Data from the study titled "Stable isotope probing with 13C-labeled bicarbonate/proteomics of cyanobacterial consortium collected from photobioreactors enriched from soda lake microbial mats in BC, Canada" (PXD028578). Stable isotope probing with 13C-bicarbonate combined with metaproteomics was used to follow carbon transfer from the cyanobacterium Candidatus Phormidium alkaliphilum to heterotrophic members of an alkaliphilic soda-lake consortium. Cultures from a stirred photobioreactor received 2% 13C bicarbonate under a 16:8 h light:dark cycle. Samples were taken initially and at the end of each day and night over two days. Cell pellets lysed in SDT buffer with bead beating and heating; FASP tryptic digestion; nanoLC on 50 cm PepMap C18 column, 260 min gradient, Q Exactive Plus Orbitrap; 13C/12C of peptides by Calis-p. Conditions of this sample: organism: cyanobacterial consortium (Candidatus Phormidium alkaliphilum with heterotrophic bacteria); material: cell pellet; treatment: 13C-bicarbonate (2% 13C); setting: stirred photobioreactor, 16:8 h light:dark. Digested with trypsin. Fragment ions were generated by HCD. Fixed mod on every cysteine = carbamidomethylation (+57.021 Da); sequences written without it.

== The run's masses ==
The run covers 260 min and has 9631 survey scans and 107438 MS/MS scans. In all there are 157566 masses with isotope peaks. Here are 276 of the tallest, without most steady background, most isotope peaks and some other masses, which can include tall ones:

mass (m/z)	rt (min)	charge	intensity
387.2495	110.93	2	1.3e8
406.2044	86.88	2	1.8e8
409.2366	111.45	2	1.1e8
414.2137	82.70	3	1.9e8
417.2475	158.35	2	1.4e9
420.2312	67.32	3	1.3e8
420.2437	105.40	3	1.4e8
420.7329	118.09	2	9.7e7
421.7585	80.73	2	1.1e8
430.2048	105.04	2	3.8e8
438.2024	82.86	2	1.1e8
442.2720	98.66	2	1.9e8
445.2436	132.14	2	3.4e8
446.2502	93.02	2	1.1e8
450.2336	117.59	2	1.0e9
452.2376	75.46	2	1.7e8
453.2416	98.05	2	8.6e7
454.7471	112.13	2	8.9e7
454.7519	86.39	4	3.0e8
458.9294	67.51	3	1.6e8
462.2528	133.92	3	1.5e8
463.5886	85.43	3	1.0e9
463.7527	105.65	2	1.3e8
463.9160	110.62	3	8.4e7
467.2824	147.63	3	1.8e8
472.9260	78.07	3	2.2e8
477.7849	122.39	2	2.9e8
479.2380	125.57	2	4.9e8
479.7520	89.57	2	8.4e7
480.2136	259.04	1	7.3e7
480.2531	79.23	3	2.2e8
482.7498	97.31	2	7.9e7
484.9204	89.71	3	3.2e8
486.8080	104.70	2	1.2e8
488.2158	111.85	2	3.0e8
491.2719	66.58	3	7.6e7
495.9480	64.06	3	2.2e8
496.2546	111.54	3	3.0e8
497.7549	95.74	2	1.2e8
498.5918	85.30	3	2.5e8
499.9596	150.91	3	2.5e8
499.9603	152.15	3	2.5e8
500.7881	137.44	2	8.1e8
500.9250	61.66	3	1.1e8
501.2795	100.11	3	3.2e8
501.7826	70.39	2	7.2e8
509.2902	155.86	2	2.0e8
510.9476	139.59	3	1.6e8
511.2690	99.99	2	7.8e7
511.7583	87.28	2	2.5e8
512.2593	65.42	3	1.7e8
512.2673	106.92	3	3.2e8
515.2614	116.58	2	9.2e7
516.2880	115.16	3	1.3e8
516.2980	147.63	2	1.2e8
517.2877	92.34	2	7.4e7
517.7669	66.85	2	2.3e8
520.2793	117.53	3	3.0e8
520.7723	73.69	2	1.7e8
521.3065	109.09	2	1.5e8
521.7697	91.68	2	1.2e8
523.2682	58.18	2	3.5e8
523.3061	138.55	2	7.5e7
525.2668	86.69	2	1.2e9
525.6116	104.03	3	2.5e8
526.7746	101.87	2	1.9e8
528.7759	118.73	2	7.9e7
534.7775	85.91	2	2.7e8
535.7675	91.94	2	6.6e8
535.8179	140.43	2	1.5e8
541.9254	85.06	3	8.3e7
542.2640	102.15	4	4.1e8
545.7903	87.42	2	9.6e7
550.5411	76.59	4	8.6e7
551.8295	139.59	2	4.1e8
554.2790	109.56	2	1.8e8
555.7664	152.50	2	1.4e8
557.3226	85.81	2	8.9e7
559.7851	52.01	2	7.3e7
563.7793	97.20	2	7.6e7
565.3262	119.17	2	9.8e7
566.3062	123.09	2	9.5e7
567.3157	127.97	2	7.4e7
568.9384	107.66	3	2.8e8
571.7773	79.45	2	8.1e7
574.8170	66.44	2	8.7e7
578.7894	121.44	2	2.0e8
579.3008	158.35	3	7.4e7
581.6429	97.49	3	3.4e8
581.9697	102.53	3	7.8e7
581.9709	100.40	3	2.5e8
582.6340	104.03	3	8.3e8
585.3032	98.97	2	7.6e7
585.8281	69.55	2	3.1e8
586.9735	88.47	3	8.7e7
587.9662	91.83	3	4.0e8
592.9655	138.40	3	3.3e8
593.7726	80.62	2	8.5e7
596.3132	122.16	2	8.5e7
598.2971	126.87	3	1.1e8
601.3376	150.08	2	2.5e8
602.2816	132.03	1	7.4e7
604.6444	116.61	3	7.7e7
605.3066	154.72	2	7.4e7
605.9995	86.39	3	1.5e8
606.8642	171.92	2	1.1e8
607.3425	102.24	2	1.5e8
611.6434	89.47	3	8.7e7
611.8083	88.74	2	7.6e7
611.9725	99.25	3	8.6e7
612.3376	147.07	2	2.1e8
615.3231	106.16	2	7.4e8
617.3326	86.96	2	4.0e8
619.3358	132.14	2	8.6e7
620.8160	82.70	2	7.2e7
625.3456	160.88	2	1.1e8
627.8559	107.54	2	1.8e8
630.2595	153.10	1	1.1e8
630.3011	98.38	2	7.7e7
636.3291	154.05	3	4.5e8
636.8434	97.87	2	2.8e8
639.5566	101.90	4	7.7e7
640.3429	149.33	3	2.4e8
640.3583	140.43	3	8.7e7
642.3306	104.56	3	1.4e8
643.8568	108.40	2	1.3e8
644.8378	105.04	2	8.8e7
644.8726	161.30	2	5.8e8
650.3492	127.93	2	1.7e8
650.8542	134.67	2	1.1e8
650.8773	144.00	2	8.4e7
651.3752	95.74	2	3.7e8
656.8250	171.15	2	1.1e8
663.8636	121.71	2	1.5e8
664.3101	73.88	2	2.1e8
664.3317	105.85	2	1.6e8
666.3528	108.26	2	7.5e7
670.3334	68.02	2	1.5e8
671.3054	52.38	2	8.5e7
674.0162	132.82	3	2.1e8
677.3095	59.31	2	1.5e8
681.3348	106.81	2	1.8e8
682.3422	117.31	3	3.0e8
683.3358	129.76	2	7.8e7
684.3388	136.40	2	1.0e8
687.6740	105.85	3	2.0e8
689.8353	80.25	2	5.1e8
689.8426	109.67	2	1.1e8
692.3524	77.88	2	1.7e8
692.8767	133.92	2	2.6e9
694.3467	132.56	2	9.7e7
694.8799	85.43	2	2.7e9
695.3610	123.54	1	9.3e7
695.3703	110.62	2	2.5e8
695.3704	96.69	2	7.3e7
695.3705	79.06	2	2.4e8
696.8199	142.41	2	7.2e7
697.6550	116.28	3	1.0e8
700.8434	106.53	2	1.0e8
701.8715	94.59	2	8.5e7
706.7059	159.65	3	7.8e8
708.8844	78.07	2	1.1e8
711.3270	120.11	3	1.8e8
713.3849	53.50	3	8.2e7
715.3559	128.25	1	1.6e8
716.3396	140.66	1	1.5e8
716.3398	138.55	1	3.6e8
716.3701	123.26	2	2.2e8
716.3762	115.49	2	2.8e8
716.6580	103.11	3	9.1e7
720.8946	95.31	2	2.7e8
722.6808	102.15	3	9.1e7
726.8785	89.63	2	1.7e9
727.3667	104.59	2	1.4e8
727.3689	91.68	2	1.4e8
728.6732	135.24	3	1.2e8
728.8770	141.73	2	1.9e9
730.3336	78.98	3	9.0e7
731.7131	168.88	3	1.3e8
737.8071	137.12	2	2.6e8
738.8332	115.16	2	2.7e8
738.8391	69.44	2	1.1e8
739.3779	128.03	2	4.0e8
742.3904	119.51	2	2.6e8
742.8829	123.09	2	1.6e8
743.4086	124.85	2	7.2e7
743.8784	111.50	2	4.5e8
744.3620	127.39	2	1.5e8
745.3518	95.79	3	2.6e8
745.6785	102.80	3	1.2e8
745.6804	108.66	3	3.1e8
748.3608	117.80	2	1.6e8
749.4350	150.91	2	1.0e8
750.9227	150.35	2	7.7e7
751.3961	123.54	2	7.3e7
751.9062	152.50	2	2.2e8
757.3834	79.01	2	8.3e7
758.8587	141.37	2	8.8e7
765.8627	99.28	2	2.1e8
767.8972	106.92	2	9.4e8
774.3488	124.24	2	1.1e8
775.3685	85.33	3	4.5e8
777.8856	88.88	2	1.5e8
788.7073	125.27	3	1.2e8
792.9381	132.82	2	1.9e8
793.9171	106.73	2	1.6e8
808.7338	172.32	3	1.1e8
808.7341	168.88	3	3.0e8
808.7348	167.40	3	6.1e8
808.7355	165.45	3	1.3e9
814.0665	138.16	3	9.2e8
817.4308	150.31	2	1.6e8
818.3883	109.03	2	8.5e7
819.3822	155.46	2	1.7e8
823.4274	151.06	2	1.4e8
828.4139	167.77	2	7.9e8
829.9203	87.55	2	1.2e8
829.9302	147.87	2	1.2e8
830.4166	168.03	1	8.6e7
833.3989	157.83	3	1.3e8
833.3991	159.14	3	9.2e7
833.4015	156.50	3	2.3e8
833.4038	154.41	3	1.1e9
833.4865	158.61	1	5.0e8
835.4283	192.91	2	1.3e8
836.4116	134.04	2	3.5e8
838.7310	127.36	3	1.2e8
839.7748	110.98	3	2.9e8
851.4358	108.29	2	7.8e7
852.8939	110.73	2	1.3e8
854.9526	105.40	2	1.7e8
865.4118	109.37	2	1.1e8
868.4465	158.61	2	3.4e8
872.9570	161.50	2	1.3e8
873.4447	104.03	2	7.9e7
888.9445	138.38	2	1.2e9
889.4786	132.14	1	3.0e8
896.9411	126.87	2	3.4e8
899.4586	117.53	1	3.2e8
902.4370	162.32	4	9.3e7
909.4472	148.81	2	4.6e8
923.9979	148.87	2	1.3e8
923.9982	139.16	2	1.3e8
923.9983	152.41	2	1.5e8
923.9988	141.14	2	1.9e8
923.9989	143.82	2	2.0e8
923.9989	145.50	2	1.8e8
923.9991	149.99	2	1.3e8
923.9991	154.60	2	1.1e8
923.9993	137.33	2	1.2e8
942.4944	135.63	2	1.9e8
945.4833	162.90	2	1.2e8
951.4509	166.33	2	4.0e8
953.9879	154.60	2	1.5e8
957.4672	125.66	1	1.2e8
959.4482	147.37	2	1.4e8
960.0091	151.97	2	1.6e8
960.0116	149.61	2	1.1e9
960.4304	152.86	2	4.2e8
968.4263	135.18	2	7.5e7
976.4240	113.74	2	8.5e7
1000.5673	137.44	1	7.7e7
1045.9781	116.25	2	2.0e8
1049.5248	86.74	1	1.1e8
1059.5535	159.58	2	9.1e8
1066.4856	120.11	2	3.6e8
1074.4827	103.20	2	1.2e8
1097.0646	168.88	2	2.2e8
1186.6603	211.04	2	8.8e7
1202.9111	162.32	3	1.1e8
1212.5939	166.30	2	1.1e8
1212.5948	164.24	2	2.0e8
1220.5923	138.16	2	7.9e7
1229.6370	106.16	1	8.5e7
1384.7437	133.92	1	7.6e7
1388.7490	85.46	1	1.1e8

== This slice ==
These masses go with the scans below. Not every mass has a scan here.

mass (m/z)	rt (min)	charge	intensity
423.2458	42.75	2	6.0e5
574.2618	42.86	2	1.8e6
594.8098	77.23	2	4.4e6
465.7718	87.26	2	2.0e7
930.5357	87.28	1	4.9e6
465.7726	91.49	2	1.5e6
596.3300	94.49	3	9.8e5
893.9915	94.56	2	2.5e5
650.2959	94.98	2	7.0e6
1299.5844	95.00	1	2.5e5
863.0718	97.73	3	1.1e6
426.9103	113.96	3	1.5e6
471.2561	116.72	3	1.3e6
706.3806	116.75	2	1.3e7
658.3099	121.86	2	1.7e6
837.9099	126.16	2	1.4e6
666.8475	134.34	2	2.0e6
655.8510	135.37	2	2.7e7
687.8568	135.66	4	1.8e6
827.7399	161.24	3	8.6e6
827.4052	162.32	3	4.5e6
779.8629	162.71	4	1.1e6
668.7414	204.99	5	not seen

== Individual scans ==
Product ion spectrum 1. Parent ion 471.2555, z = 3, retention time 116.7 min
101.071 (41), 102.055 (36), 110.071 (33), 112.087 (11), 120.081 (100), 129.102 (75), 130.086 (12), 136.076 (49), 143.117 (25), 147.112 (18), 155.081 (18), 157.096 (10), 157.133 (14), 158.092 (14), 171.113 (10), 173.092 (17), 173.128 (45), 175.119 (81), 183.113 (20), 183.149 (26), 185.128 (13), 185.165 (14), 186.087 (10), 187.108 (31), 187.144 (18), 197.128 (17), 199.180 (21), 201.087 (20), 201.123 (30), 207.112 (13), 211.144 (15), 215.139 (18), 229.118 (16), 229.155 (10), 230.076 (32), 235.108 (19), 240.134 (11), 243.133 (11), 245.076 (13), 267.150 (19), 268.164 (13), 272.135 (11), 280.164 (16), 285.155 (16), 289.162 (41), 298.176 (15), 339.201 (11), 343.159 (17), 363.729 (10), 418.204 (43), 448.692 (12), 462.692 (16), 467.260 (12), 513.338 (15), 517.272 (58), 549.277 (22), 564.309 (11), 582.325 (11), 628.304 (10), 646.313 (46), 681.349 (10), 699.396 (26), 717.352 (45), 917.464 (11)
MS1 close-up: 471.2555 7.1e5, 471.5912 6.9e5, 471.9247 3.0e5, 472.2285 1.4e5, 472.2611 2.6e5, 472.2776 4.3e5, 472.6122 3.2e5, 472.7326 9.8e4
Fragment annotation: 175.119 (y1 +R) | 289.162 (y2 +N) | 418.204 (y3 +E) | 517.272 (y4 +V) | 646.313 (y5 +E) | 717.352 (y6 +A) | 917.464 (y8 +SL) | 564.309 (y10++ +PL) | 157.096 (b2 +VG) | 285.155 (b3 +Q) | 582.325 (b6 +PLS) | 158.092 (y1-NH3) | 272.135 (y2-NH3) | 628.304 (y5-H2O) | 129.102 (a2) | 280.164 (int(PLS-H2O)) | 298.176 (int(PLS)) | 339.201 (int(QPL)) | 343.159 (int(VEN)) | 101.071 (Imm-Q) | 102.055 (Imm-E) | 112.087 (Imm-R-NH3)
Candidates, best first:
- VGQPLSLAEVENR (almost certain)

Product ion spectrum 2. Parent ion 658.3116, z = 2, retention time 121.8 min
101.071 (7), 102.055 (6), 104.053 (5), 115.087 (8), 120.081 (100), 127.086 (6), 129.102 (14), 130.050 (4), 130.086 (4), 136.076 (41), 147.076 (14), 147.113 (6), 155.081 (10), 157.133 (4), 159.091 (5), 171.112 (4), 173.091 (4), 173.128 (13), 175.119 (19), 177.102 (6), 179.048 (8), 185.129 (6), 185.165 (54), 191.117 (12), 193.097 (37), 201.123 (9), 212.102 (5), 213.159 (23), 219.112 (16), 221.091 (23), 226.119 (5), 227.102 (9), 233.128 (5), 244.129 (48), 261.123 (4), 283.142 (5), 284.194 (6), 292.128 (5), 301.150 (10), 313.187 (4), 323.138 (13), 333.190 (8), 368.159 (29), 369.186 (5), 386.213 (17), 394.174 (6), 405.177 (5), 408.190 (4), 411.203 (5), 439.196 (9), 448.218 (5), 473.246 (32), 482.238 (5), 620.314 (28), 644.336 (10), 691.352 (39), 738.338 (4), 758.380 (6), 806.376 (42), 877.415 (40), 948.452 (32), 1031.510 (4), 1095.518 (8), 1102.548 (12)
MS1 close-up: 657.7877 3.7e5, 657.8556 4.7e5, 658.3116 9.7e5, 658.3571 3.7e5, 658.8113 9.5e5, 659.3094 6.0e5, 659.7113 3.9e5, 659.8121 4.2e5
Fragment annotation: 175.119 (y1 +R) | 386.213 (y3 +PN) | 473.246 (y4 +S) | 620.314 (y5 +F) | 691.352 (y6 +A) | 806.376 (y7 +D) | 877.415 (y8 +A) | 948.452 (y9 +A) | 1095.518 (y10 +F) | 221.091 (b2 +GY) | 368.159 (b3 +F) | 439.196 (b4 +A) | 369.186 (y3-NH3) | 193.097 (a2) | 411.203 (a4) | 191.117 (int(FA-CO)) | 212.102 (int(PN)) | 219.112 (int(FA)) | 405.177 (int(FAAD)) | 120.081 (Imm-F) | 136.076 (Imm-Y)
Candidates, best first:
- GYFAADAFSPNR (highly likely)

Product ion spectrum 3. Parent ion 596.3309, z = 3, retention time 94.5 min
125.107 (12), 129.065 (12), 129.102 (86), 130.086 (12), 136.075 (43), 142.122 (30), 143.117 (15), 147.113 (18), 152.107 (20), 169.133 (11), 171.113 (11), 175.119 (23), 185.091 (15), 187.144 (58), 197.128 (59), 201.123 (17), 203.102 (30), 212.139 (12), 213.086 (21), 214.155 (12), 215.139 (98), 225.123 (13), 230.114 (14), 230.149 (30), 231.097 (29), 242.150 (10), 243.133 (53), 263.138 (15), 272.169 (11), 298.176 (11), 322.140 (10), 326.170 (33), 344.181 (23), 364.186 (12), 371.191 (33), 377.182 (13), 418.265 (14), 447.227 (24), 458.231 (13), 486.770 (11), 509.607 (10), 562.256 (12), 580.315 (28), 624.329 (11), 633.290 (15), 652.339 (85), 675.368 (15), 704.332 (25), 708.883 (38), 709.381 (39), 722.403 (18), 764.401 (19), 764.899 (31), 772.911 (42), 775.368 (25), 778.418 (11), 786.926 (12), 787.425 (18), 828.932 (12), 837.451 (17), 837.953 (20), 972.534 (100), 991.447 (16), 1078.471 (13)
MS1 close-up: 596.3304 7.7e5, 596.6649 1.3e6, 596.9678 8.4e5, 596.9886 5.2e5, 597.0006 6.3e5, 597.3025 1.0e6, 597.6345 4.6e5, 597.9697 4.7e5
Fragment annotation: 147.113 (y1 +K) | 418.265 (y4 +TGI) | 675.368 (y6 +QE) | 972.534 (y9 +PSI) | 486.770 (y9++) | 722.403 (y13++) | 786.926 (y14++ +E) | 837.451 (y15++ +T) | 215.139 (b2 +LT) | 344.181 (b3 +E) | 764.401 (b14++) | 129.102 (y1-H2O) | 130.086 (y1-NH3) | 201.123 (y4-NH3++) | 778.418 (y14-NH3++) | 828.932 (y15-NH3++) | 197.128 (b2-H2O) | 326.170 (b3-H2O) | 187.144 (a2) | 298.176 (int(PSI)) | 371.191 (int(IQE)) | 764.899 (b14++ M+1) | 787.425 (y14++ M+1) | 837.953 (y15++ M+1)
Candidates, best first:
- LTELETKPSIQETGIK (almost certain)

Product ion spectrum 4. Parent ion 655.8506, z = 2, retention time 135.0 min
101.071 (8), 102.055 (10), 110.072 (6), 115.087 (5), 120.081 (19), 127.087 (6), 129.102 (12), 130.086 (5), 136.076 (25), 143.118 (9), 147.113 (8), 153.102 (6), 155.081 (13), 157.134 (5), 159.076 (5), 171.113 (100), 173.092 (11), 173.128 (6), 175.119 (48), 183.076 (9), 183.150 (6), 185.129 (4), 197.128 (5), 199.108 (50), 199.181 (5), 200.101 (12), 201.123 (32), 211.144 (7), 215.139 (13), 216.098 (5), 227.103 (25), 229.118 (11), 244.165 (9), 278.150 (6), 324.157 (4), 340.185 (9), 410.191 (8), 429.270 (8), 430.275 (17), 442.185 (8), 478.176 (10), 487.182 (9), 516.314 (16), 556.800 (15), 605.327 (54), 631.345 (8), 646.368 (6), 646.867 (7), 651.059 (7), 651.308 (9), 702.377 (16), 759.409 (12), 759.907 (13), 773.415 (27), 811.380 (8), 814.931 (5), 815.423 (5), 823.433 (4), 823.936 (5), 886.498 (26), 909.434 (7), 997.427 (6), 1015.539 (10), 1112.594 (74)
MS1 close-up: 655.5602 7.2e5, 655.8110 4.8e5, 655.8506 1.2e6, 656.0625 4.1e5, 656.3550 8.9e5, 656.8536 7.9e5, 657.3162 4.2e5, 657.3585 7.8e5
Fragment annotation: 175.119 (y1 +R) | 516.314 (y4 +IID) | 631.345 (y5 +D) | 702.377 (y6 +A) | 773.415 (y7 +A) | 886.498 (y8 +L) | 1015.539 (y9 +E) | 1112.594 (y10 +P) | 556.800 (y10++) | 605.327 (y11++ +P) | 199.108 (b2 +TP) | 278.150 (b3-H2O) | 171.113 (a2) | 157.134 (int(LA-CO)) | 185.129 (int(LA)) | 201.123 (int(DI-CO)) | 227.103 (int(PE)) | 229.118 (int(DI)) | 324.157 (int(PPE)) | 340.185 (int(PEL)) | 102.055 (Imm-E)
Candidates, best first:
- TPPELAADIIDR (almost certain)

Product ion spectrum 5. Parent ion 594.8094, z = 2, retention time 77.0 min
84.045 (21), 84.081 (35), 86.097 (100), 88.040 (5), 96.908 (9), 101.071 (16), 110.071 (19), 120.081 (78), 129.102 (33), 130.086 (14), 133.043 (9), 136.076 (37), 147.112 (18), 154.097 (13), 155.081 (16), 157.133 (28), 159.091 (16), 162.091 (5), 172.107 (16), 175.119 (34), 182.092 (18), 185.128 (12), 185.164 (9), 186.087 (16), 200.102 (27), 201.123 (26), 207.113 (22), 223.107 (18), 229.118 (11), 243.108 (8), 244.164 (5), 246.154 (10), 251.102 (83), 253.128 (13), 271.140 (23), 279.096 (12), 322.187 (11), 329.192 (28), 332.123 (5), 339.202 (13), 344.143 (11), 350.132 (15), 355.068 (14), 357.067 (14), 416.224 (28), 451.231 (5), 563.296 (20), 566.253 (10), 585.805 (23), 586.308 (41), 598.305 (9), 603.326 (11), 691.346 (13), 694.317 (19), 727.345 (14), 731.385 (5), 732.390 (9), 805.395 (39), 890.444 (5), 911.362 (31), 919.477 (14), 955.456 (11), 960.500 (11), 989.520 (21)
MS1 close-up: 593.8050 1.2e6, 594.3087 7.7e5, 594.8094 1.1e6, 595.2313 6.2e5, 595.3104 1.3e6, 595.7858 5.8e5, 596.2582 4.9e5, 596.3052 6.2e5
Fragment annotation: 175.119 (y1 +R) | 329.192 (y3 +PG) | 416.224 (y4 +S) | 563.296 (y5 +F) | 691.346 (y6 +Q) | 805.395 (y7 +N) | 989.520 (y9 +AI) | 200.102 (b2 +QA) | 271.140 (b3 +A) | 451.231 (y8-NH3++) | 182.092 (b2-H2O) | 253.128 (b3-H2O) | 101.071 (a1) | 172.107 (a2) | 585.805 (p-H2O++) | 155.081 (int(PG)) | 157.133 (int(AI-CO)) | 185.128 (int(AI)) | 243.108 (int(NQ)) | 84.045 (Imm-Q-NH3) | 86.097 (Imm-L/I) | 120.081 (Imm-F)
Candidates, best first:
- QAAINQFSPGR (almost certain)

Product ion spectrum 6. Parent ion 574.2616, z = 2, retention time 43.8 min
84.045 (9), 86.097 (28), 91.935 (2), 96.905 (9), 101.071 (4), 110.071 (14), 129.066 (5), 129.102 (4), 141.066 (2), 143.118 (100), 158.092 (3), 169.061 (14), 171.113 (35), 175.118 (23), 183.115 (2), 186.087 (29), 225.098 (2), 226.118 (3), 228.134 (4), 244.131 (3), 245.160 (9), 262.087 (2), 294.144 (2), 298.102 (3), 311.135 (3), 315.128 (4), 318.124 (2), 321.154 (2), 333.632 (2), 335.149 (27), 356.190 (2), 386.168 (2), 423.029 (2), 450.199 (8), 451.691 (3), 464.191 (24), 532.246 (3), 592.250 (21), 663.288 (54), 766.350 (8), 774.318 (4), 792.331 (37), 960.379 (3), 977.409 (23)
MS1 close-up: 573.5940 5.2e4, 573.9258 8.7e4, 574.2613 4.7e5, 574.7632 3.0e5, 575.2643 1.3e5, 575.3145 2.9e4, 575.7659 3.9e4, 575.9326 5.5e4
Fragment annotation: 175.118 (y1 +R) | 335.149 (y2 +C) | 464.191 (y3 +E) | 592.250 (y4 +Q) | 663.288 (y5 +A) | 792.331 (y6 +E) | 977.409 (y8 +GQ) | 171.113 (b2 +GL) | 228.134 (b3 +G) | 356.190 (b4 +Q) | 158.092 (y1-NH3) | 318.124 (y2-NH3) | 774.318 (y6-H2O) | 451.691 (y7-H2O++) | 960.379 (y8-NH3) | 143.118 (a2) | 186.087 (int(GQ)) | 315.128 (int(GQE)) | 386.168 (int(GQEA)) | 84.045 (Imm-E-H2O) | 86.097 (Imm-L/I) | 101.071 (Imm-Q)
Candidates, best first:
- GLGQEAQECR (almost certain)

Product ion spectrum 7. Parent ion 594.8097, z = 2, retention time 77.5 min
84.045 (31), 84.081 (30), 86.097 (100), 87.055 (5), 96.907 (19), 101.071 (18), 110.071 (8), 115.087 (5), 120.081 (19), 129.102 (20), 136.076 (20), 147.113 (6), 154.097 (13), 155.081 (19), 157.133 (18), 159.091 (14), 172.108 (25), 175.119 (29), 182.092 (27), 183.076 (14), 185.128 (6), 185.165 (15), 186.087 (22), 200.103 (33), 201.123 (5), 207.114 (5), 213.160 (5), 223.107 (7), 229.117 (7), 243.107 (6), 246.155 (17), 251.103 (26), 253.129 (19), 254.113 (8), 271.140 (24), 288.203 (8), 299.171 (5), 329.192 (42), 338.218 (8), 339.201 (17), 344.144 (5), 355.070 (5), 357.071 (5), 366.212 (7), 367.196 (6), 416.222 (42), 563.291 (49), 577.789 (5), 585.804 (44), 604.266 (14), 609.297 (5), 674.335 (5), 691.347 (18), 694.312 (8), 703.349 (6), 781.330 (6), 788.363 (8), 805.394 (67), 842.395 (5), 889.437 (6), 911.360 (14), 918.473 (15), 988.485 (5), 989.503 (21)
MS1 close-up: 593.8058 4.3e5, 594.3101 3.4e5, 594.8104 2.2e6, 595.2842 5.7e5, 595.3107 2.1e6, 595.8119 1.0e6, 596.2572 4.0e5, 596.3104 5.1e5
Same precursor as scan 5. Recurring here: scan 5's b3, y1, y3, y4, y5, y6, y7 and y9.
Fragment annotation: 175.119 (y1 +R) | 329.192 (y3 +PG) | 416.222 (y4 +S) | 563.291 (y5 +F) | 691.347 (y6 +Q) | 805.394 (y7 +N) | 918.473 (y8 +I) | 989.503 (y9 +A) | 200.103 (b2 +QA) | 271.140 (b3 +A) | 674.335 (y6-NH3) | 788.363 (y7-NH3) | 182.092 (b2-H2O) | 183.076 (b2-NH3) | 253.129 (b3-H2O) | 254.113 (b3-NH3) | 366.212 (b4-H2O) | 367.196 (b4-NH3) | 609.297 (b6-NH3) | 101.071 (a1) | 172.108 (a2) | 585.804 (p-H2O++) | 155.081 (int(PG)) | 157.133 (int(AI-CO)) | 185.128 (int(AI)) | 243.107 (int(NQ)) | 299.171 (int(AIN)) | 84.045 (Imm-Q-NH3) | 86.097 (Imm-L/I) | 87.055 (Imm-N) | 120.081 (Imm-F)
Candidates, best first:
- QAAINQFSPGR (almost certain)

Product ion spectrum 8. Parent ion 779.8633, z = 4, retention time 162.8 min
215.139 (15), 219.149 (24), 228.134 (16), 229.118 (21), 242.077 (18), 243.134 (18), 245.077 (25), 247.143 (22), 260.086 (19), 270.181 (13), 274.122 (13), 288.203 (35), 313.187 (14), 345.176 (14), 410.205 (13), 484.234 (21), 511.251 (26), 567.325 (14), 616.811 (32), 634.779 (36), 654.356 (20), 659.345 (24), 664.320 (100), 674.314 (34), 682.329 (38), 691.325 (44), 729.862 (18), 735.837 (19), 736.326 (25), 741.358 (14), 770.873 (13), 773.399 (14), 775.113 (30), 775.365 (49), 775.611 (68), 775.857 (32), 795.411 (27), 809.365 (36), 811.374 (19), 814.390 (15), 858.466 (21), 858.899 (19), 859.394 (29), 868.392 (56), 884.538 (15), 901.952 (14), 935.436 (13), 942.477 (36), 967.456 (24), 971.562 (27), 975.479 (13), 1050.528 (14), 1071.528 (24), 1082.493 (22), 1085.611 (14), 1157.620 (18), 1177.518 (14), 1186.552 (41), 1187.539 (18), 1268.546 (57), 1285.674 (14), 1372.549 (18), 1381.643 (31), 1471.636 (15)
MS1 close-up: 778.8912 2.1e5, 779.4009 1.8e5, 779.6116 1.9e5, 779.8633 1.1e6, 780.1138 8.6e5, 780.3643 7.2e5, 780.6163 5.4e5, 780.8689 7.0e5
Fragment annotation: 511.251 (y5) | 674.314 (y6 +Y) | 811.374 (y7 +H) | 868.392 (y8 +G) | 967.456 (y9 +V) | 484.234 (y9++) | 1082.493 (y10 +D) | 1268.546 (y12 +GE) | 634.779 (y12++) | 1381.643 (y13 +L) | 691.325 (y13++) | 814.390 (y15++ +FV) | 1372.549 (b12-H2O) | 1471.636 (b13-H2O) | 736.326 (b13-H2O++) | 859.394 (b15-H2O++) | 775.365 (p-H2O++++) | 775.611 (p-NH3++++) | 270.181 (int(VLG)) | 775.857 (p-NH3++++ M+1)
Candidates, best first:
- EAIDEEMARDETVFVLGEDVGHYGGSYK (highly likely)

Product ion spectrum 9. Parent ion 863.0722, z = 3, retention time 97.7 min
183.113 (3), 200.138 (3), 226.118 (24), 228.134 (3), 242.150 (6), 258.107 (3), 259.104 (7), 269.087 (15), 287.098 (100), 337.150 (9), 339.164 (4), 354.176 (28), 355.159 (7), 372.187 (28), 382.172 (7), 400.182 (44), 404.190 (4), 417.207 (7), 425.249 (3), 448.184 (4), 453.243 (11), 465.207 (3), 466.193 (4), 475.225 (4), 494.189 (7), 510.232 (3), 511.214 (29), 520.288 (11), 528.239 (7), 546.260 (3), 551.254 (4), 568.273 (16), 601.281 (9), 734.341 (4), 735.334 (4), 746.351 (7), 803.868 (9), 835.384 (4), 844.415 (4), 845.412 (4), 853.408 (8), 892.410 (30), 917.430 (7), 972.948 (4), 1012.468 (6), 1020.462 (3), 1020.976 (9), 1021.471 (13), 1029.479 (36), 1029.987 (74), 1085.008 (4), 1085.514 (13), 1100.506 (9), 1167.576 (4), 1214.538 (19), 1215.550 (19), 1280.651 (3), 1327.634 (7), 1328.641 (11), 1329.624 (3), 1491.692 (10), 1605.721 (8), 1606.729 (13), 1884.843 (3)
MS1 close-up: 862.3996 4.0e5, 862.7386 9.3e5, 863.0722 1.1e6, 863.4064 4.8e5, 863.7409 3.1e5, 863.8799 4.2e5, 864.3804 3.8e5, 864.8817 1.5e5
Fragment annotation: 404.190 (y3 +NDR) | 475.225 (y4 +A) | 546.260 (y5 +A) | 734.341 (y7 +ST) | 835.384 (y8 +T) | 892.410 (y9 +G) | 1029.479 (y10 +H) | 1100.506 (y11 +A) | 1215.550 (y12 +N[Deamidated]) | 1328.641 (y13 +I) | 1491.692 (y14 +Y) | 746.351 (y14++) | 1606.729 (y15 +D) | 803.868 (y15++) | 853.408 (y16++ +V) | 917.430 (y17++ +Q) | 1029.987 (y19++ +PQ) | 287.098 (b3 +DGN) | 400.182 (b4 +L) | 528.239 (b5 +Q) | 1020.976 (b19++) | 972.948 (y18-NH3++) | 1021.471 (y19-NH3++) | 1085.008 (y20-H2O++) | 1085.514 (y20-NH3++) | 269.087 (b3-H2O) | 382.172 (b4-H2O) | 510.232 (b5-H2O) | 511.214 (b5-NH3) | 735.334 (b7-H2O) | 1012.468 (b19-NH3++) | 259.104 (a3) | 226.118 (int(QP)) | 228.134 (int(NL)) | 242.150 (int(LQ)) | 354.176 (int(QPQ)) | 568.273 (int(PQQVD))
Candidates, best first:
- DGNLQPQQVDYIN[Deamidated]AHGTSTAANDR with an M+1 precursor (more likely than not)
- DGNLQPQQ[Deamidated]VDYINAHGTSTAANDR with an M+1 precursor (less likely)
- DGNLQPQQVDYINAHGTSTAANDR with an M+2 precursor (less likely)
The 1 Da shift has two readings: isotope or deamidation.

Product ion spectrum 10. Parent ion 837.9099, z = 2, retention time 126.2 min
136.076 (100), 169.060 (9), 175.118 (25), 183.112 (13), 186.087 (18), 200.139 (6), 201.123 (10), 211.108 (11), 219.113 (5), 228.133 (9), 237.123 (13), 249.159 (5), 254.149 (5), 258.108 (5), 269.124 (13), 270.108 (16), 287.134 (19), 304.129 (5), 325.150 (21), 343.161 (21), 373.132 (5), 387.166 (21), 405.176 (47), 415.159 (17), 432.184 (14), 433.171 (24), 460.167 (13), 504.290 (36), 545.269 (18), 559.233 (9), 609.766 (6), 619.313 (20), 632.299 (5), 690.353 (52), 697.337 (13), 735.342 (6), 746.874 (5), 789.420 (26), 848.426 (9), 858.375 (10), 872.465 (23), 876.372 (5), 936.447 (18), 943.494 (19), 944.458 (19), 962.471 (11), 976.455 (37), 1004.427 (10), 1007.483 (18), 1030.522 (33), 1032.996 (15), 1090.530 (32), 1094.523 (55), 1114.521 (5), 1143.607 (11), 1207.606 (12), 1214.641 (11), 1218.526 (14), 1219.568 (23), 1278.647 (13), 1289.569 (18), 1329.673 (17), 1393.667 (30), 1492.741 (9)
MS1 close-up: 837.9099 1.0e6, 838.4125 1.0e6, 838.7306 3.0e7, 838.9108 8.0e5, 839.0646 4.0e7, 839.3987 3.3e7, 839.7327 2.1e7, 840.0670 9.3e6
Fragment annotation: 175.118 (y1 +R) | 735.342 (y6) | 848.426 (y7 +L) | 962.471 (y8 +N) | 1090.530 (y10 +GA) | 1219.568 (y11 +E) | 343.161 (b3 +EVN) | 944.458 (y8-H2O) | 211.108 (b2-H2O) | 325.150 (b3-H2O) | 201.123 (a2)
Candidates, best first:
- EVNLEGANLCEASLR (almost certain)

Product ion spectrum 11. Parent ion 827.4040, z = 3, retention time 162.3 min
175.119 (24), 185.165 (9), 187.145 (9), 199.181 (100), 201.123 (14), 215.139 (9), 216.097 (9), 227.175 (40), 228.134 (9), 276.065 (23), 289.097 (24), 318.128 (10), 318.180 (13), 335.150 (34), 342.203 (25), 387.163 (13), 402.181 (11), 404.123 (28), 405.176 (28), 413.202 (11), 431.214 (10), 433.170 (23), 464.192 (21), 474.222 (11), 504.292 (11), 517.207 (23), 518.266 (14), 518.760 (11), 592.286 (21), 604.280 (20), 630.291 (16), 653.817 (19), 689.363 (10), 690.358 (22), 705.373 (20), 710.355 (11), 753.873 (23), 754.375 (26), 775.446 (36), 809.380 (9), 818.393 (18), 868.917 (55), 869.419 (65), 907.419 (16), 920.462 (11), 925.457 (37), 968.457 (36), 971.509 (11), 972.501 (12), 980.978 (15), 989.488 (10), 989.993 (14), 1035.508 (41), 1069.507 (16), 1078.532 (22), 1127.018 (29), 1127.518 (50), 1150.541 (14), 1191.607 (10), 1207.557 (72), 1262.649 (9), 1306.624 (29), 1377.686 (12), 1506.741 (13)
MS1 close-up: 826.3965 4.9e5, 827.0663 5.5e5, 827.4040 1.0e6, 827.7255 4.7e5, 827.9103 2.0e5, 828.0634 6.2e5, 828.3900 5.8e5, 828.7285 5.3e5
Fragment annotation: 175.119 (y1 +R) | 335.150 (y2 +C) | 464.192 (y3 +E) | 592.286 (y4 +K) | 705.373 (y5 +L) | 1035.508 (y8 +GCI) | 1150.541 (y9 +D) | 1207.557 (y10 +G) | 604.280 (y10++) | 1306.624 (y11 +V) | 653.817 (y11++) | 710.355 (y12++ +L) | 1506.741 (y13 +S) | 753.873 (y13++) | 818.393 (y14++ +E) | 868.917 (y15++ +T) | 925.457 (y16++ +I) | 989.488 (y17++ +Q) | 1069.507 (y18++ +C) | 1127.018 (y19++ +D) | 227.175 (b2 +LL) | 342.203 (b3 +D) | 630.291 (b5 +CQ) | 980.978 (y17-NH3++) | 199.181 (a2) | 187.145 (int(IT-CO)) | 201.123 (int(SL)) | 215.139 (int(IT)) | 276.065 (int(DC)) | 289.097 (int(CQ)) | 318.128 (int(TES)) | 402.181 (int(CQI)) | 404.123 (int(DCQ)) | 431.214 (int(ITES)) | 517.207 (int(LDCQ)) | 754.375 (y13++ M+1) | 869.419 (y15++ M+1) | 989.993 (y17++ M+1) | 1127.518 (y19++ M+1)
Candidates, best first:
- LLDCQITESLVGDGCILKECR with an M+1 precursor (almost certain)

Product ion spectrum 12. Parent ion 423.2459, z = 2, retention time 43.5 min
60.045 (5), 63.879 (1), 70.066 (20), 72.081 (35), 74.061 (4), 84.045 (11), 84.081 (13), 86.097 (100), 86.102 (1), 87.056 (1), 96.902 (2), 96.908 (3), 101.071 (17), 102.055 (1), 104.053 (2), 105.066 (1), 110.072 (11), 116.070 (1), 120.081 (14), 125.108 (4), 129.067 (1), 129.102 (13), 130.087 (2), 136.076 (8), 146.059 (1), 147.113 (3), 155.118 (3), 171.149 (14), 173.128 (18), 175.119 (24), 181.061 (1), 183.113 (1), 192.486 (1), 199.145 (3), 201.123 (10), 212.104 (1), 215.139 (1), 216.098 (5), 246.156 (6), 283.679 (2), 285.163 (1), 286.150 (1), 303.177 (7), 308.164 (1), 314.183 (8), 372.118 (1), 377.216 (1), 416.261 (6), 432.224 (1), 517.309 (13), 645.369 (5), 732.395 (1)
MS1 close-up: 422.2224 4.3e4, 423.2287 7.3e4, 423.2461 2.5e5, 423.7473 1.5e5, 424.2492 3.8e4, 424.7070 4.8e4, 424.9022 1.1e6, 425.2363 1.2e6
Fragment annotation: 175.119 (y1 +R) | 303.177 (y2 +Q) | 416.261 (y3 +L) | 517.309 (y4 +T) | 645.369 (y5 +Q) | 732.395 (y6 +S) | 201.123 (b2 +LS) | 286.150 (y2-NH3) | 314.183 (y5-H2O++) | 183.113 (b2-H2O) | 173.128 (a2) | 215.139 (int(TL)) | 216.098 (int(SQ)) | 60.045 (Imm-S) | 74.061 (Imm-T) | 84.045 (Imm-Q-NH3) | 86.097 (Imm-L/I) | 101.071 (Imm-Q)
Candidates, best first:
- LSQTLQR (almost certain)

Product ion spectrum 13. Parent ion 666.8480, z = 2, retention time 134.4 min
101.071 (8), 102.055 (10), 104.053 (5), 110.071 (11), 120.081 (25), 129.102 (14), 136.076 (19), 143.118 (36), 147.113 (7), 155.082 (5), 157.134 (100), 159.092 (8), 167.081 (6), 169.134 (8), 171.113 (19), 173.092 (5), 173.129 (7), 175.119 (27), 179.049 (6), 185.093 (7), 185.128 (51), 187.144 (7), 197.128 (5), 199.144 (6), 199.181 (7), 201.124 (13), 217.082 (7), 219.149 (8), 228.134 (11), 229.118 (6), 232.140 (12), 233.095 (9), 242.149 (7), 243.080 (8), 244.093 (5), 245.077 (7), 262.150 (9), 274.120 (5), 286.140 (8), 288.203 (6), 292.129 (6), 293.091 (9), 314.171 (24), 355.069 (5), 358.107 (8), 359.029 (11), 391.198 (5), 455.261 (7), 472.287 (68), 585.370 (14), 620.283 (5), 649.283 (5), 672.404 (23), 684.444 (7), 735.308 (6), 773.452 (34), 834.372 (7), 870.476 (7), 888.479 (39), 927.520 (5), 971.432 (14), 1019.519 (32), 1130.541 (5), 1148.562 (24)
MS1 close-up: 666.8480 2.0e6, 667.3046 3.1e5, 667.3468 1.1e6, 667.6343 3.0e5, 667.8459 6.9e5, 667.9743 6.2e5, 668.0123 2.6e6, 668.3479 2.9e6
Fragment annotation: 175.119 (y1 +R) | 288.203 (y2 +I) | 472.287 (y4 +PS) | 585.370 (y5 +L) | 672.404 (y6 +S) | 773.452 (y7 +T) | 888.479 (y8 +D) | 1019.519 (y9 +M) | 1148.562 (y10 +E) | 185.128 (b2 +AI) | 314.171 (b3 +E) | 455.261 (y4-NH3) | 870.476 (y8-H2O) | 1130.541 (y10-H2O) | 157.134 (a2) | 167.081 (int(PS-H2O)) | 173.129 (int(SL-CO)) | 185.093 (int(PS)) | 201.124 (int(SL)) | 217.082 (int(DT)) | 102.055 (Imm-E) | 104.053 (Imm-M)
Candidates, best first:
- AIEMDTSLPSIR (almost certain)

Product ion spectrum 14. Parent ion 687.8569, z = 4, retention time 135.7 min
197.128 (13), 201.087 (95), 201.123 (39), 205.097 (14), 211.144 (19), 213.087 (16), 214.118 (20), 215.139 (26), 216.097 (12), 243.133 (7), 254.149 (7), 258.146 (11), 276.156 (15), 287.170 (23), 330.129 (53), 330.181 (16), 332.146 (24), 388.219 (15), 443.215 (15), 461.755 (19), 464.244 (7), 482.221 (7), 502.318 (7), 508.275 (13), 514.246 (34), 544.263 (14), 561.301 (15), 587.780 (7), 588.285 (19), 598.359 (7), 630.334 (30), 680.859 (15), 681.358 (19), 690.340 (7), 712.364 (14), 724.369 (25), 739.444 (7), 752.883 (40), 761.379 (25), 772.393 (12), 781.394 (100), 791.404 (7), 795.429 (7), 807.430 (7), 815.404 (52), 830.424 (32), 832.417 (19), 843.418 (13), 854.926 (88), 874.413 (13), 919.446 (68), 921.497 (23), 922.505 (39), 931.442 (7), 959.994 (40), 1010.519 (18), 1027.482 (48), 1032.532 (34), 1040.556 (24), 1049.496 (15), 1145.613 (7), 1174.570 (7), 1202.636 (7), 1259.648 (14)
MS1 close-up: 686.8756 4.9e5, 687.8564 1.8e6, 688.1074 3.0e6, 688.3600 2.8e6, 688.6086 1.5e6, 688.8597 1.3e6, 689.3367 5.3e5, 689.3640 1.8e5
Fragment annotation: 276.156 (y2 +EK) | 561.301 (y4 +RE) | 690.340 (y5 +E) | 761.379 (y6 +A) | 832.417 (y7 +A) | 919.446 (y8 +S) | 1032.532 (y9 +L) | 1145.613 (y10 +L) | 1202.636 (y11 +G) | 1259.648 (y12 +G) | 630.334 (y12++) | 680.859 (y13++ +T) | 724.369 (y14++ +S) | 752.883 (y15++ +G) | 781.394 (y16++ +G) | 854.926 (y17++ +F) | 959.994 (y19++ +PI) | 1010.519 (y20++ +T) | 201.087 (b2 +AE) | 330.129 (b3 +E) | 443.215 (b4 +L) | 544.263 (b5 +T) | 830.424 (b8 +GKT) | 464.244 (b9++ +P) | 1040.556 (b10 +I) | 258.146 (y2-H2O) | 772.393 (y16-H2O++) | 197.128 (int(LT-H2O)) | 201.123 (int(LS)) | 205.097 (int(FG)) | 211.144 (int(PI)) | 215.139 (int(LT)) | 216.097 (int(TGG)) | 243.133 (int(EL)) | 287.170 (int(TGK)) | 388.219 (int(TGKT)) | 681.358 (y13++ M+1)
Candidates, best first:
- AEELTGKTPIFGGSTGGLLSAAEREEK (almost certain)

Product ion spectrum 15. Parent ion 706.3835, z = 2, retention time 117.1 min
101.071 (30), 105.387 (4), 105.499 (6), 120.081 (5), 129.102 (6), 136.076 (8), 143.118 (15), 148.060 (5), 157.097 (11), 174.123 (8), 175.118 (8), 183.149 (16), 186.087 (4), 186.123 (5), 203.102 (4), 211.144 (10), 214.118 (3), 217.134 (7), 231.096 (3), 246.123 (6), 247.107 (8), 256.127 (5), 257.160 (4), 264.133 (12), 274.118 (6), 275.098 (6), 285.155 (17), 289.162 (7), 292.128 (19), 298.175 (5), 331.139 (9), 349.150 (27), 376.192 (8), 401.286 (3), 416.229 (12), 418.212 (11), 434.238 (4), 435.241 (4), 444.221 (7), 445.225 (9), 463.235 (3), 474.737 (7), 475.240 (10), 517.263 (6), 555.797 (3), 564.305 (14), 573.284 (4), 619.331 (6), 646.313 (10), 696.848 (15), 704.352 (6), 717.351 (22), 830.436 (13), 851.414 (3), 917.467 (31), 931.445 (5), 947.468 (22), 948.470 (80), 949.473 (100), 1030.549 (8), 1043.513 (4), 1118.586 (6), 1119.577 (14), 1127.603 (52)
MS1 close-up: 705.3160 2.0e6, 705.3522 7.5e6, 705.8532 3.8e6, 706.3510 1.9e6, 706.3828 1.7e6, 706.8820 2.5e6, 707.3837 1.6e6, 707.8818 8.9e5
Same neutral mass as scan 1, in a different charge state and at about the same time. Recurring here: that scan's b2, b3, y1, y2, y5, y6, y8 and y10++.
Fragment annotation: 175.118 (y1 +R) | 289.162 (y2 +N) | 646.313 (y5 +EVE) | 717.351 (y6 +A) | 830.436 (y7 +L) | 917.467 (y8 +S) | 1030.549 (y9 +L) | 1127.603 (y10 +P) | 564.305 (y10++) | 157.097 (b2 +VG) | 285.155 (b3 +Q) | 555.797 (y10-NH3++) | 619.331 (y11-H2O++) | 129.102 (a2) | 257.160 (a3) | 298.175 (int(PLS)) | 101.071 (Imm-Q)
Candidates, best first:
- VGQPLSLAEVENR (almost certain)

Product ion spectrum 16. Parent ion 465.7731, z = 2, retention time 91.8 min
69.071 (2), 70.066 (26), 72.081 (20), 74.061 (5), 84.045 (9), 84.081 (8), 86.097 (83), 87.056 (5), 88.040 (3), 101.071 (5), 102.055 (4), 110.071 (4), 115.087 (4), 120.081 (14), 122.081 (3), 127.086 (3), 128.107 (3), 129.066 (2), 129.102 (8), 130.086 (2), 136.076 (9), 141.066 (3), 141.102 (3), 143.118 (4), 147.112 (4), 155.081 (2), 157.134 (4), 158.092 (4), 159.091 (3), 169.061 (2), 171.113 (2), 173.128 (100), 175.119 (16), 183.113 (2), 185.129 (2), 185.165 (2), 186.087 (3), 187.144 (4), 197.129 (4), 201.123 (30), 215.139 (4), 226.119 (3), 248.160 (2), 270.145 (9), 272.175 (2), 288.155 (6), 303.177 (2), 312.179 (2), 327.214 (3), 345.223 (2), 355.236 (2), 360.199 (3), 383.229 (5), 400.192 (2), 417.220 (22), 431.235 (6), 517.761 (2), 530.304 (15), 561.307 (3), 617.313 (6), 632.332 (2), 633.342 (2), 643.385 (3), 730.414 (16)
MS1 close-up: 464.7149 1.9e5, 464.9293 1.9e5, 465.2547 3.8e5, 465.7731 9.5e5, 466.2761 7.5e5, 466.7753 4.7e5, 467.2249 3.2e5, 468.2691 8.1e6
Fragment annotation: 175.119 (y1 +R) | 303.177 (y2 +Q) | 360.199 (y3 +G) | 417.220 (y4 +G) | 530.304 (y5 +I) | 643.385 (y6 +L) | 730.414 (y7 +S) | 201.123 (b2 +SI) | 288.155 (b3 +S) | 158.092 (y1-NH3) | 400.192 (y4-NH3) | 183.113 (b2-H2O) | 270.145 (b3-H2O) | 383.229 (b4-H2O) | 173.128 (a2) | 143.118 (int(IG-CO)) | 171.113 (int(IG)) | 186.087 (int(GQ)) | 84.045 (Imm-Q-NH3) | 86.097 (Imm-L/I) | 101.071 (Imm-Q)
Candidates, best first:
- SISLIGGQR (almost certain)

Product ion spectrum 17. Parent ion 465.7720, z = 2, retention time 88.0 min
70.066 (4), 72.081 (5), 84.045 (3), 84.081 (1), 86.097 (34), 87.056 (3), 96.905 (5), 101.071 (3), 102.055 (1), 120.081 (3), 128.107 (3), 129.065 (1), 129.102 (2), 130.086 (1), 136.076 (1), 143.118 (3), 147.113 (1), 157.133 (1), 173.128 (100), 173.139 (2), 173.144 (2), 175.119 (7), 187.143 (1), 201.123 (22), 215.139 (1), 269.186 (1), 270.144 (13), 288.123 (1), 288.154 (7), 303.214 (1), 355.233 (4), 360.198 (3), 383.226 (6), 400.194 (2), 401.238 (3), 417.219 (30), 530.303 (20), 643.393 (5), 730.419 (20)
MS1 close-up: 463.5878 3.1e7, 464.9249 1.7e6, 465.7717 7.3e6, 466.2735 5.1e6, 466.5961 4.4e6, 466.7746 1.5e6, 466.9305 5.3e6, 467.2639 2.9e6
Same precursor as scan 16, but 4 min earlier. The peaks in common include scan 16's b2, b3, y1, y3, y4, y5, y6 and y7.
Fragment annotation: 175.119 (y1 +R) | 360.198 (y3 +GQ) | 417.219 (y4 +G) | 530.303 (y5 +I) | 643.393 (y6 +L) | 730.419 (y7 +S) | 201.123 (b2 +SI) | 288.154 (b3 +S) | 401.238 (b4 +L) | 400.194 (y4-NH3) | 270.144 (b3-H2O) | 383.226 (b4-H2O) | 173.128 (a2) | 84.045 (Imm-Q-NH3) | 86.097 (Imm-L/I) | 101.071 (Imm-Q)
Candidates, best first:
- SISLIGGQR (almost certain)

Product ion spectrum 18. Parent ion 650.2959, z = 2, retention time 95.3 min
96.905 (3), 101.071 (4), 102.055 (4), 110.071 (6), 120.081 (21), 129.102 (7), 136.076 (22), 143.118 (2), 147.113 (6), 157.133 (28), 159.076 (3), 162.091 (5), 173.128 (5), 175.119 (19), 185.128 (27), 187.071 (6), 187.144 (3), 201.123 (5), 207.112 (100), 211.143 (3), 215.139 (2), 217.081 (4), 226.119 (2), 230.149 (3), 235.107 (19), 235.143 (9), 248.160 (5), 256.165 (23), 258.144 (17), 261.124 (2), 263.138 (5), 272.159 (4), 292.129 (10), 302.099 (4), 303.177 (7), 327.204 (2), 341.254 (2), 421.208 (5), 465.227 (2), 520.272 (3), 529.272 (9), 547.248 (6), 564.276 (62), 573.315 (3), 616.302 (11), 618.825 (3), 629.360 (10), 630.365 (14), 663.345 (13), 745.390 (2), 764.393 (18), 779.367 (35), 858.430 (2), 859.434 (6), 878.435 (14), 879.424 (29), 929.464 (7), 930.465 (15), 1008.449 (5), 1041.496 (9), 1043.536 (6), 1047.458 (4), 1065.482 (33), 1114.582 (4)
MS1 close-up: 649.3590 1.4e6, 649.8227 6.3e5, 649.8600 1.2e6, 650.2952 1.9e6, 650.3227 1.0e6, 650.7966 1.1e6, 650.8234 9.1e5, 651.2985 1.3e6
Fragment annotation: 175.119 (y1 +R) | 564.276 (y4 +PYE) | 663.345 (y5 +V) | 764.393 (y6 +T) | 879.424 (y7 +D) | 1065.482 (y9 +GE) | 235.107 (b2 +SF) | 292.129 (b3 +G) | 547.248 (y4-NH3) | 207.112 (a2) | 159.076 (int(GE-CO)) | 173.128 (int(TV-CO)) | 187.071 (int(GE)) | 201.123 (int(TV)) | 217.081 (int(DT)) | 261.124 (int(PY)) | 302.099 (int(GED)) | 102.055 (Imm-E) | 120.081 (Imm-F) | 136.076 (Imm-Y)
Candidates, best first:
- SFGEDTVPYER (almost certain)

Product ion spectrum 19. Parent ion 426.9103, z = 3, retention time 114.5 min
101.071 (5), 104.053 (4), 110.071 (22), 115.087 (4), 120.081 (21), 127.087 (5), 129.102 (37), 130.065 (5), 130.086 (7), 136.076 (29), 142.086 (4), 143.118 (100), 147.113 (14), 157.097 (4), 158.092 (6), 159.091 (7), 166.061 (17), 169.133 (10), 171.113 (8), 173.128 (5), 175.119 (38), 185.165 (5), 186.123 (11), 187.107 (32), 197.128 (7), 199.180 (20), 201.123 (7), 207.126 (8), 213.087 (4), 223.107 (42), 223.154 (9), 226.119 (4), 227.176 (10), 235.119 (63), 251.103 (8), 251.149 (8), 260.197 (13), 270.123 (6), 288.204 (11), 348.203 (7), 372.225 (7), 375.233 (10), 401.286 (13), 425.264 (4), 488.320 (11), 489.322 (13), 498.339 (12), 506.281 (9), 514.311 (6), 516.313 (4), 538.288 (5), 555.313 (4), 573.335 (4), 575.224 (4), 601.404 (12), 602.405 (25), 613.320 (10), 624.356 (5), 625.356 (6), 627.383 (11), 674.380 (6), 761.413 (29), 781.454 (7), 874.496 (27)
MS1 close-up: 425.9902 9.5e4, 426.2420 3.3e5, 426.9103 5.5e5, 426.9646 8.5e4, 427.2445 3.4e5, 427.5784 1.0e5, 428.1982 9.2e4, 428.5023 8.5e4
Fragment annotation: 175.119 (y1 +R) | 288.204 (y2 +L) | 401.286 (y3 +I) | 516.313 (y4 +D) | 573.335 (y5 +G) | 674.380 (y6 +T) | 761.413 (y7 +S) | 874.496 (y8 +I) | 506.281 (y9++ +H) | 171.113 (b2 +GI) | 158.092 (y1-NH3) | 143.118 (a2) | 348.203 (int(IPH)) | 110.071 (Imm-H)
Candidates, best first:
- GIPHISTGDILR (almost certain)

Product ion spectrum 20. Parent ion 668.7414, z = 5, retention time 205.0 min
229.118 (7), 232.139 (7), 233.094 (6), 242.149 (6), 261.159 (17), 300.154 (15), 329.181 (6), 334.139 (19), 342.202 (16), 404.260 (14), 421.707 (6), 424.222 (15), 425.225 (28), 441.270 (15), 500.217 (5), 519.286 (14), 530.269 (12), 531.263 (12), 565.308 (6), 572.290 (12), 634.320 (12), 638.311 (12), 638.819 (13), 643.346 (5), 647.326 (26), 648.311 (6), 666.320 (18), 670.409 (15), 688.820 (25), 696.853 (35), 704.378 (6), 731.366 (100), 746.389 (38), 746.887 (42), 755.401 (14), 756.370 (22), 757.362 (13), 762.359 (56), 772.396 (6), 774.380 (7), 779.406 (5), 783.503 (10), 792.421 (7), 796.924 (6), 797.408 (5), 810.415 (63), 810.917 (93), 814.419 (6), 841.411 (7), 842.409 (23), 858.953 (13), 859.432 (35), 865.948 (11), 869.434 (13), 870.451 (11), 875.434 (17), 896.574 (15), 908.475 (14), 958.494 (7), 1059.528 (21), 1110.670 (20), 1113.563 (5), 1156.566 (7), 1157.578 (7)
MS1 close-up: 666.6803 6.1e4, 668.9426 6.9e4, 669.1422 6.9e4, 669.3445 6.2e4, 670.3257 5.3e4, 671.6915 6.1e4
Fragment annotation: none
Candidates, best first: no peptide assigned

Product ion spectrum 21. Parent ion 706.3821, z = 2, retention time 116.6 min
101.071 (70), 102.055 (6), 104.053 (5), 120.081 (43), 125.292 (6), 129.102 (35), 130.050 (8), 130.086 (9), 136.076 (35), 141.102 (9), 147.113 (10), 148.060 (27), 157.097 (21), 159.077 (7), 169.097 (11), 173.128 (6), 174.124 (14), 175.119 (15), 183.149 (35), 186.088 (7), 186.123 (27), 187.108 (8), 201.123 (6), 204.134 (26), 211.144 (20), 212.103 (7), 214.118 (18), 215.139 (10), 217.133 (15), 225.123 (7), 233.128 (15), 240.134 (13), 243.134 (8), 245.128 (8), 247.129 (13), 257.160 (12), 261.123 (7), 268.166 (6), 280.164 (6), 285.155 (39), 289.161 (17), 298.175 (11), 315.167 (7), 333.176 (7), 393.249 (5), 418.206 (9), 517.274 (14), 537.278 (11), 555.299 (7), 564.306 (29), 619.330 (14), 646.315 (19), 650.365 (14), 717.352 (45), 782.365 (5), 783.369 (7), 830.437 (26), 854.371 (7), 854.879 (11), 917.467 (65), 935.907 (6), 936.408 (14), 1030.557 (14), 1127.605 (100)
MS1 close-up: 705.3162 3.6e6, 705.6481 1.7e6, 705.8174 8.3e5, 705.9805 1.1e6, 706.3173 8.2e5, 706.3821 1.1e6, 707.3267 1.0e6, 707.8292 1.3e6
The same precursor as scan 15. The peaks in common include scan 15's y2, y5, y6, y7, y8, y9, y10 and y10++.
Fragment annotation: 175.119 (y1 +R) | 289.161 (y2 +N) | 418.206 (y3 +E) | 517.274 (y4 +V) | 646.315 (y5 +E) | 717.352 (y6 +A) | 830.437 (y7 +L) | 917.467 (y8 +S) | 1030.557 (y9 +L) | 1127.605 (y10 +P) | 564.306 (y10++) | 157.097 (b2 +VG) | 285.155 (b3 +Q) | 555.299 (y10-H2O++) | 619.330 (y11-H2O++) | 129.102 (a2) | 257.160 (a3) | 173.128 (int(LS-CO)) | 183.149 (int(PL-CO)) | 186.088 (int(GQ)) | 201.123 (int(LS)) | 211.144 (int(PL)) | 280.164 (int(PLS-H2O)) | 298.175 (int(PLS)) | 101.071 (Imm-Q) | 102.055 (Imm-E)
Candidates, best first:
- VGQPLSLAEVENR (almost certain)

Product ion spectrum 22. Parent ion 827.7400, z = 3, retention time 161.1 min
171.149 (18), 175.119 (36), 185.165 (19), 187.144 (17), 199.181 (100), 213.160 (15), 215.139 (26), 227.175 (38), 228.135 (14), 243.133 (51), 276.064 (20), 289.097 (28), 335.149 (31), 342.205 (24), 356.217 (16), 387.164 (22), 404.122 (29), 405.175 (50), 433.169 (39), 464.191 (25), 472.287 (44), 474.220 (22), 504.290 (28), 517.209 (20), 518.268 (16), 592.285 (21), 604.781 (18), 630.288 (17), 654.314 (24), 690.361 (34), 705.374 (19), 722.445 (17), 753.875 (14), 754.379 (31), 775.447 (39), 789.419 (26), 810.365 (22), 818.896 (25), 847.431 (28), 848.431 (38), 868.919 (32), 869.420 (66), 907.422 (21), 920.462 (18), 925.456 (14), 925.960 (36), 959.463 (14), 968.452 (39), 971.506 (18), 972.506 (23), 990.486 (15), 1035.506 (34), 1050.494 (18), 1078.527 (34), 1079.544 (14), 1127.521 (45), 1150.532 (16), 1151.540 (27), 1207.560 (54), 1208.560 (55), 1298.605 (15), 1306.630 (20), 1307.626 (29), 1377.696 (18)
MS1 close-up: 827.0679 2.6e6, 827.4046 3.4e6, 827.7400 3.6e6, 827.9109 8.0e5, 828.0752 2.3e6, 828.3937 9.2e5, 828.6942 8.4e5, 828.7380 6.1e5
Fragment annotation: 175.119 (y1 +R) | 335.149 (y2 +C) | 464.191 (y3 +E) | 592.285 (y4 +K) | 705.374 (y5 +L) | 1035.506 (y8 +GCI) | 518.268 (y8++) | 1150.532 (y9 +D) | 1207.560 (y10 +G) | 1306.630 (y11 +V) | 753.875 (y13++ +SL) | 868.919 (y15++ +TE) | 925.456 (y16++ +I) | 227.175 (b2 +LL) | 342.205 (b3 +D) | 630.288 (b5 +CQ) | 199.181 (a2) | 404.122 (int(DCQ)) | 517.209 (int(LDCQ)) | 754.379 (y13++ M+1) | 869.420 (y15++ M+1) | 925.960 (y16++ M+1) | 1151.540 (y9 M+1) | 1208.560 (y10 M+1) | 1307.626 (y11 M+1)
Candidates, best first:
- LLDCQITESLVGDGCILKECR with an M+2 precursor (almost certain)

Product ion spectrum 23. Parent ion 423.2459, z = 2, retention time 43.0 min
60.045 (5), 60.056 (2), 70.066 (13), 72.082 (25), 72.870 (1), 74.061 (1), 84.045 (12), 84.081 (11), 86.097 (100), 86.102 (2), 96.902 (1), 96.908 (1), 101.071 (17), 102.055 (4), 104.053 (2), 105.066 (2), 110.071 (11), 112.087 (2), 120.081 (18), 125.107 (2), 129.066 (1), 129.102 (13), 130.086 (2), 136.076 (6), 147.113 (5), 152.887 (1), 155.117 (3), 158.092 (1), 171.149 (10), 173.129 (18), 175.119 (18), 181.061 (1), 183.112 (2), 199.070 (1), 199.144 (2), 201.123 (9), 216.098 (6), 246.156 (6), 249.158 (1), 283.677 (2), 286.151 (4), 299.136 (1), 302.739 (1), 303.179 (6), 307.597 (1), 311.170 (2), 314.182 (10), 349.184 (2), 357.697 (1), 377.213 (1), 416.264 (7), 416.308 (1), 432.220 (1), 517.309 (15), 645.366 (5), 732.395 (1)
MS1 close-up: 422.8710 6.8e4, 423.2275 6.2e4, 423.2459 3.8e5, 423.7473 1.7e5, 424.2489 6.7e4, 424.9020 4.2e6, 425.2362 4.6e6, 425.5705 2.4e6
The same precursor as scan 12. The peaks in common include that scan's b2, y1, y2, y3, y4, y5 and y6.
Fragment annotation: 175.119 (y1 +R) | 303.179 (y2 +Q) | 416.264 (y3 +L) | 517.309 (y4 +T) | 645.366 (y5 +Q) | 732.395 (y6 +S) | 201.123 (b2 +LS) | 158.092 (y1-NH3) | 286.151 (y2-NH3) | 314.182 (y5-H2O++) | 357.697 (y6-H2O++) | 183.112 (b2-H2O) | 311.170 (b3-H2O) | 173.129 (a2) | 216.098 (int(SQ)) | 60.045 (Imm-S) | 74.061 (Imm-T) | 84.045 (Imm-Q-NH3) | 86.097 (Imm-L/I) | 101.071 (Imm-Q) | 112.087 (Imm-R-NH3)
Candidates, best first:
- LSQTLQR (almost certain)

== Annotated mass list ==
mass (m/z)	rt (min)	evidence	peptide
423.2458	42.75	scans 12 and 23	LSQTLQR
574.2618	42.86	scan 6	GLGQEAQECR
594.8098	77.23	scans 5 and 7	QAAINQFSPGR
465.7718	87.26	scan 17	SISLIGGQR
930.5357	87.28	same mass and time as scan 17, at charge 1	SISLIGGQR
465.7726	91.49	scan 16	SISLIGGQR
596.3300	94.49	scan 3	LTELETKPSIQETGIK
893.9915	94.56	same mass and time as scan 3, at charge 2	LTELETKPSIQETGIK
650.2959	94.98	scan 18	SFGEDTVPYER
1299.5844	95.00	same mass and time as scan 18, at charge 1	SFGEDTVPYER
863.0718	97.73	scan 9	DGNLQPQQVDYIN[Deamidated]AHGTSTAANDR with an M+1 precursor (uncertain)
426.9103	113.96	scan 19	GIPHISTGDILR
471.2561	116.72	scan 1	VGQPLSLAEVENR
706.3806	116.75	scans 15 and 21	VGQPLSLAEVENR
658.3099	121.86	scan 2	GYFAADAFSPNR
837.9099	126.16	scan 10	EVNLEGANLCEASLR
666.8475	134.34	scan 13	AIEMDTSLPSIR
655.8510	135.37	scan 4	TPPELAADIIDR
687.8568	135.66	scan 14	AEELTGKTPIFGGSTGGLLSAAEREEK
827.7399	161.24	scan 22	LLDCQITESLVGDGCILKECR with an M+2 precursor
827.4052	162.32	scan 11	LLDCQITESLVGDGCILKECR with an M+1 precursor
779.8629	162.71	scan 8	EAIDEEMARDETVFVLGEDVGHYGGSYK
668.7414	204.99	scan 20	no label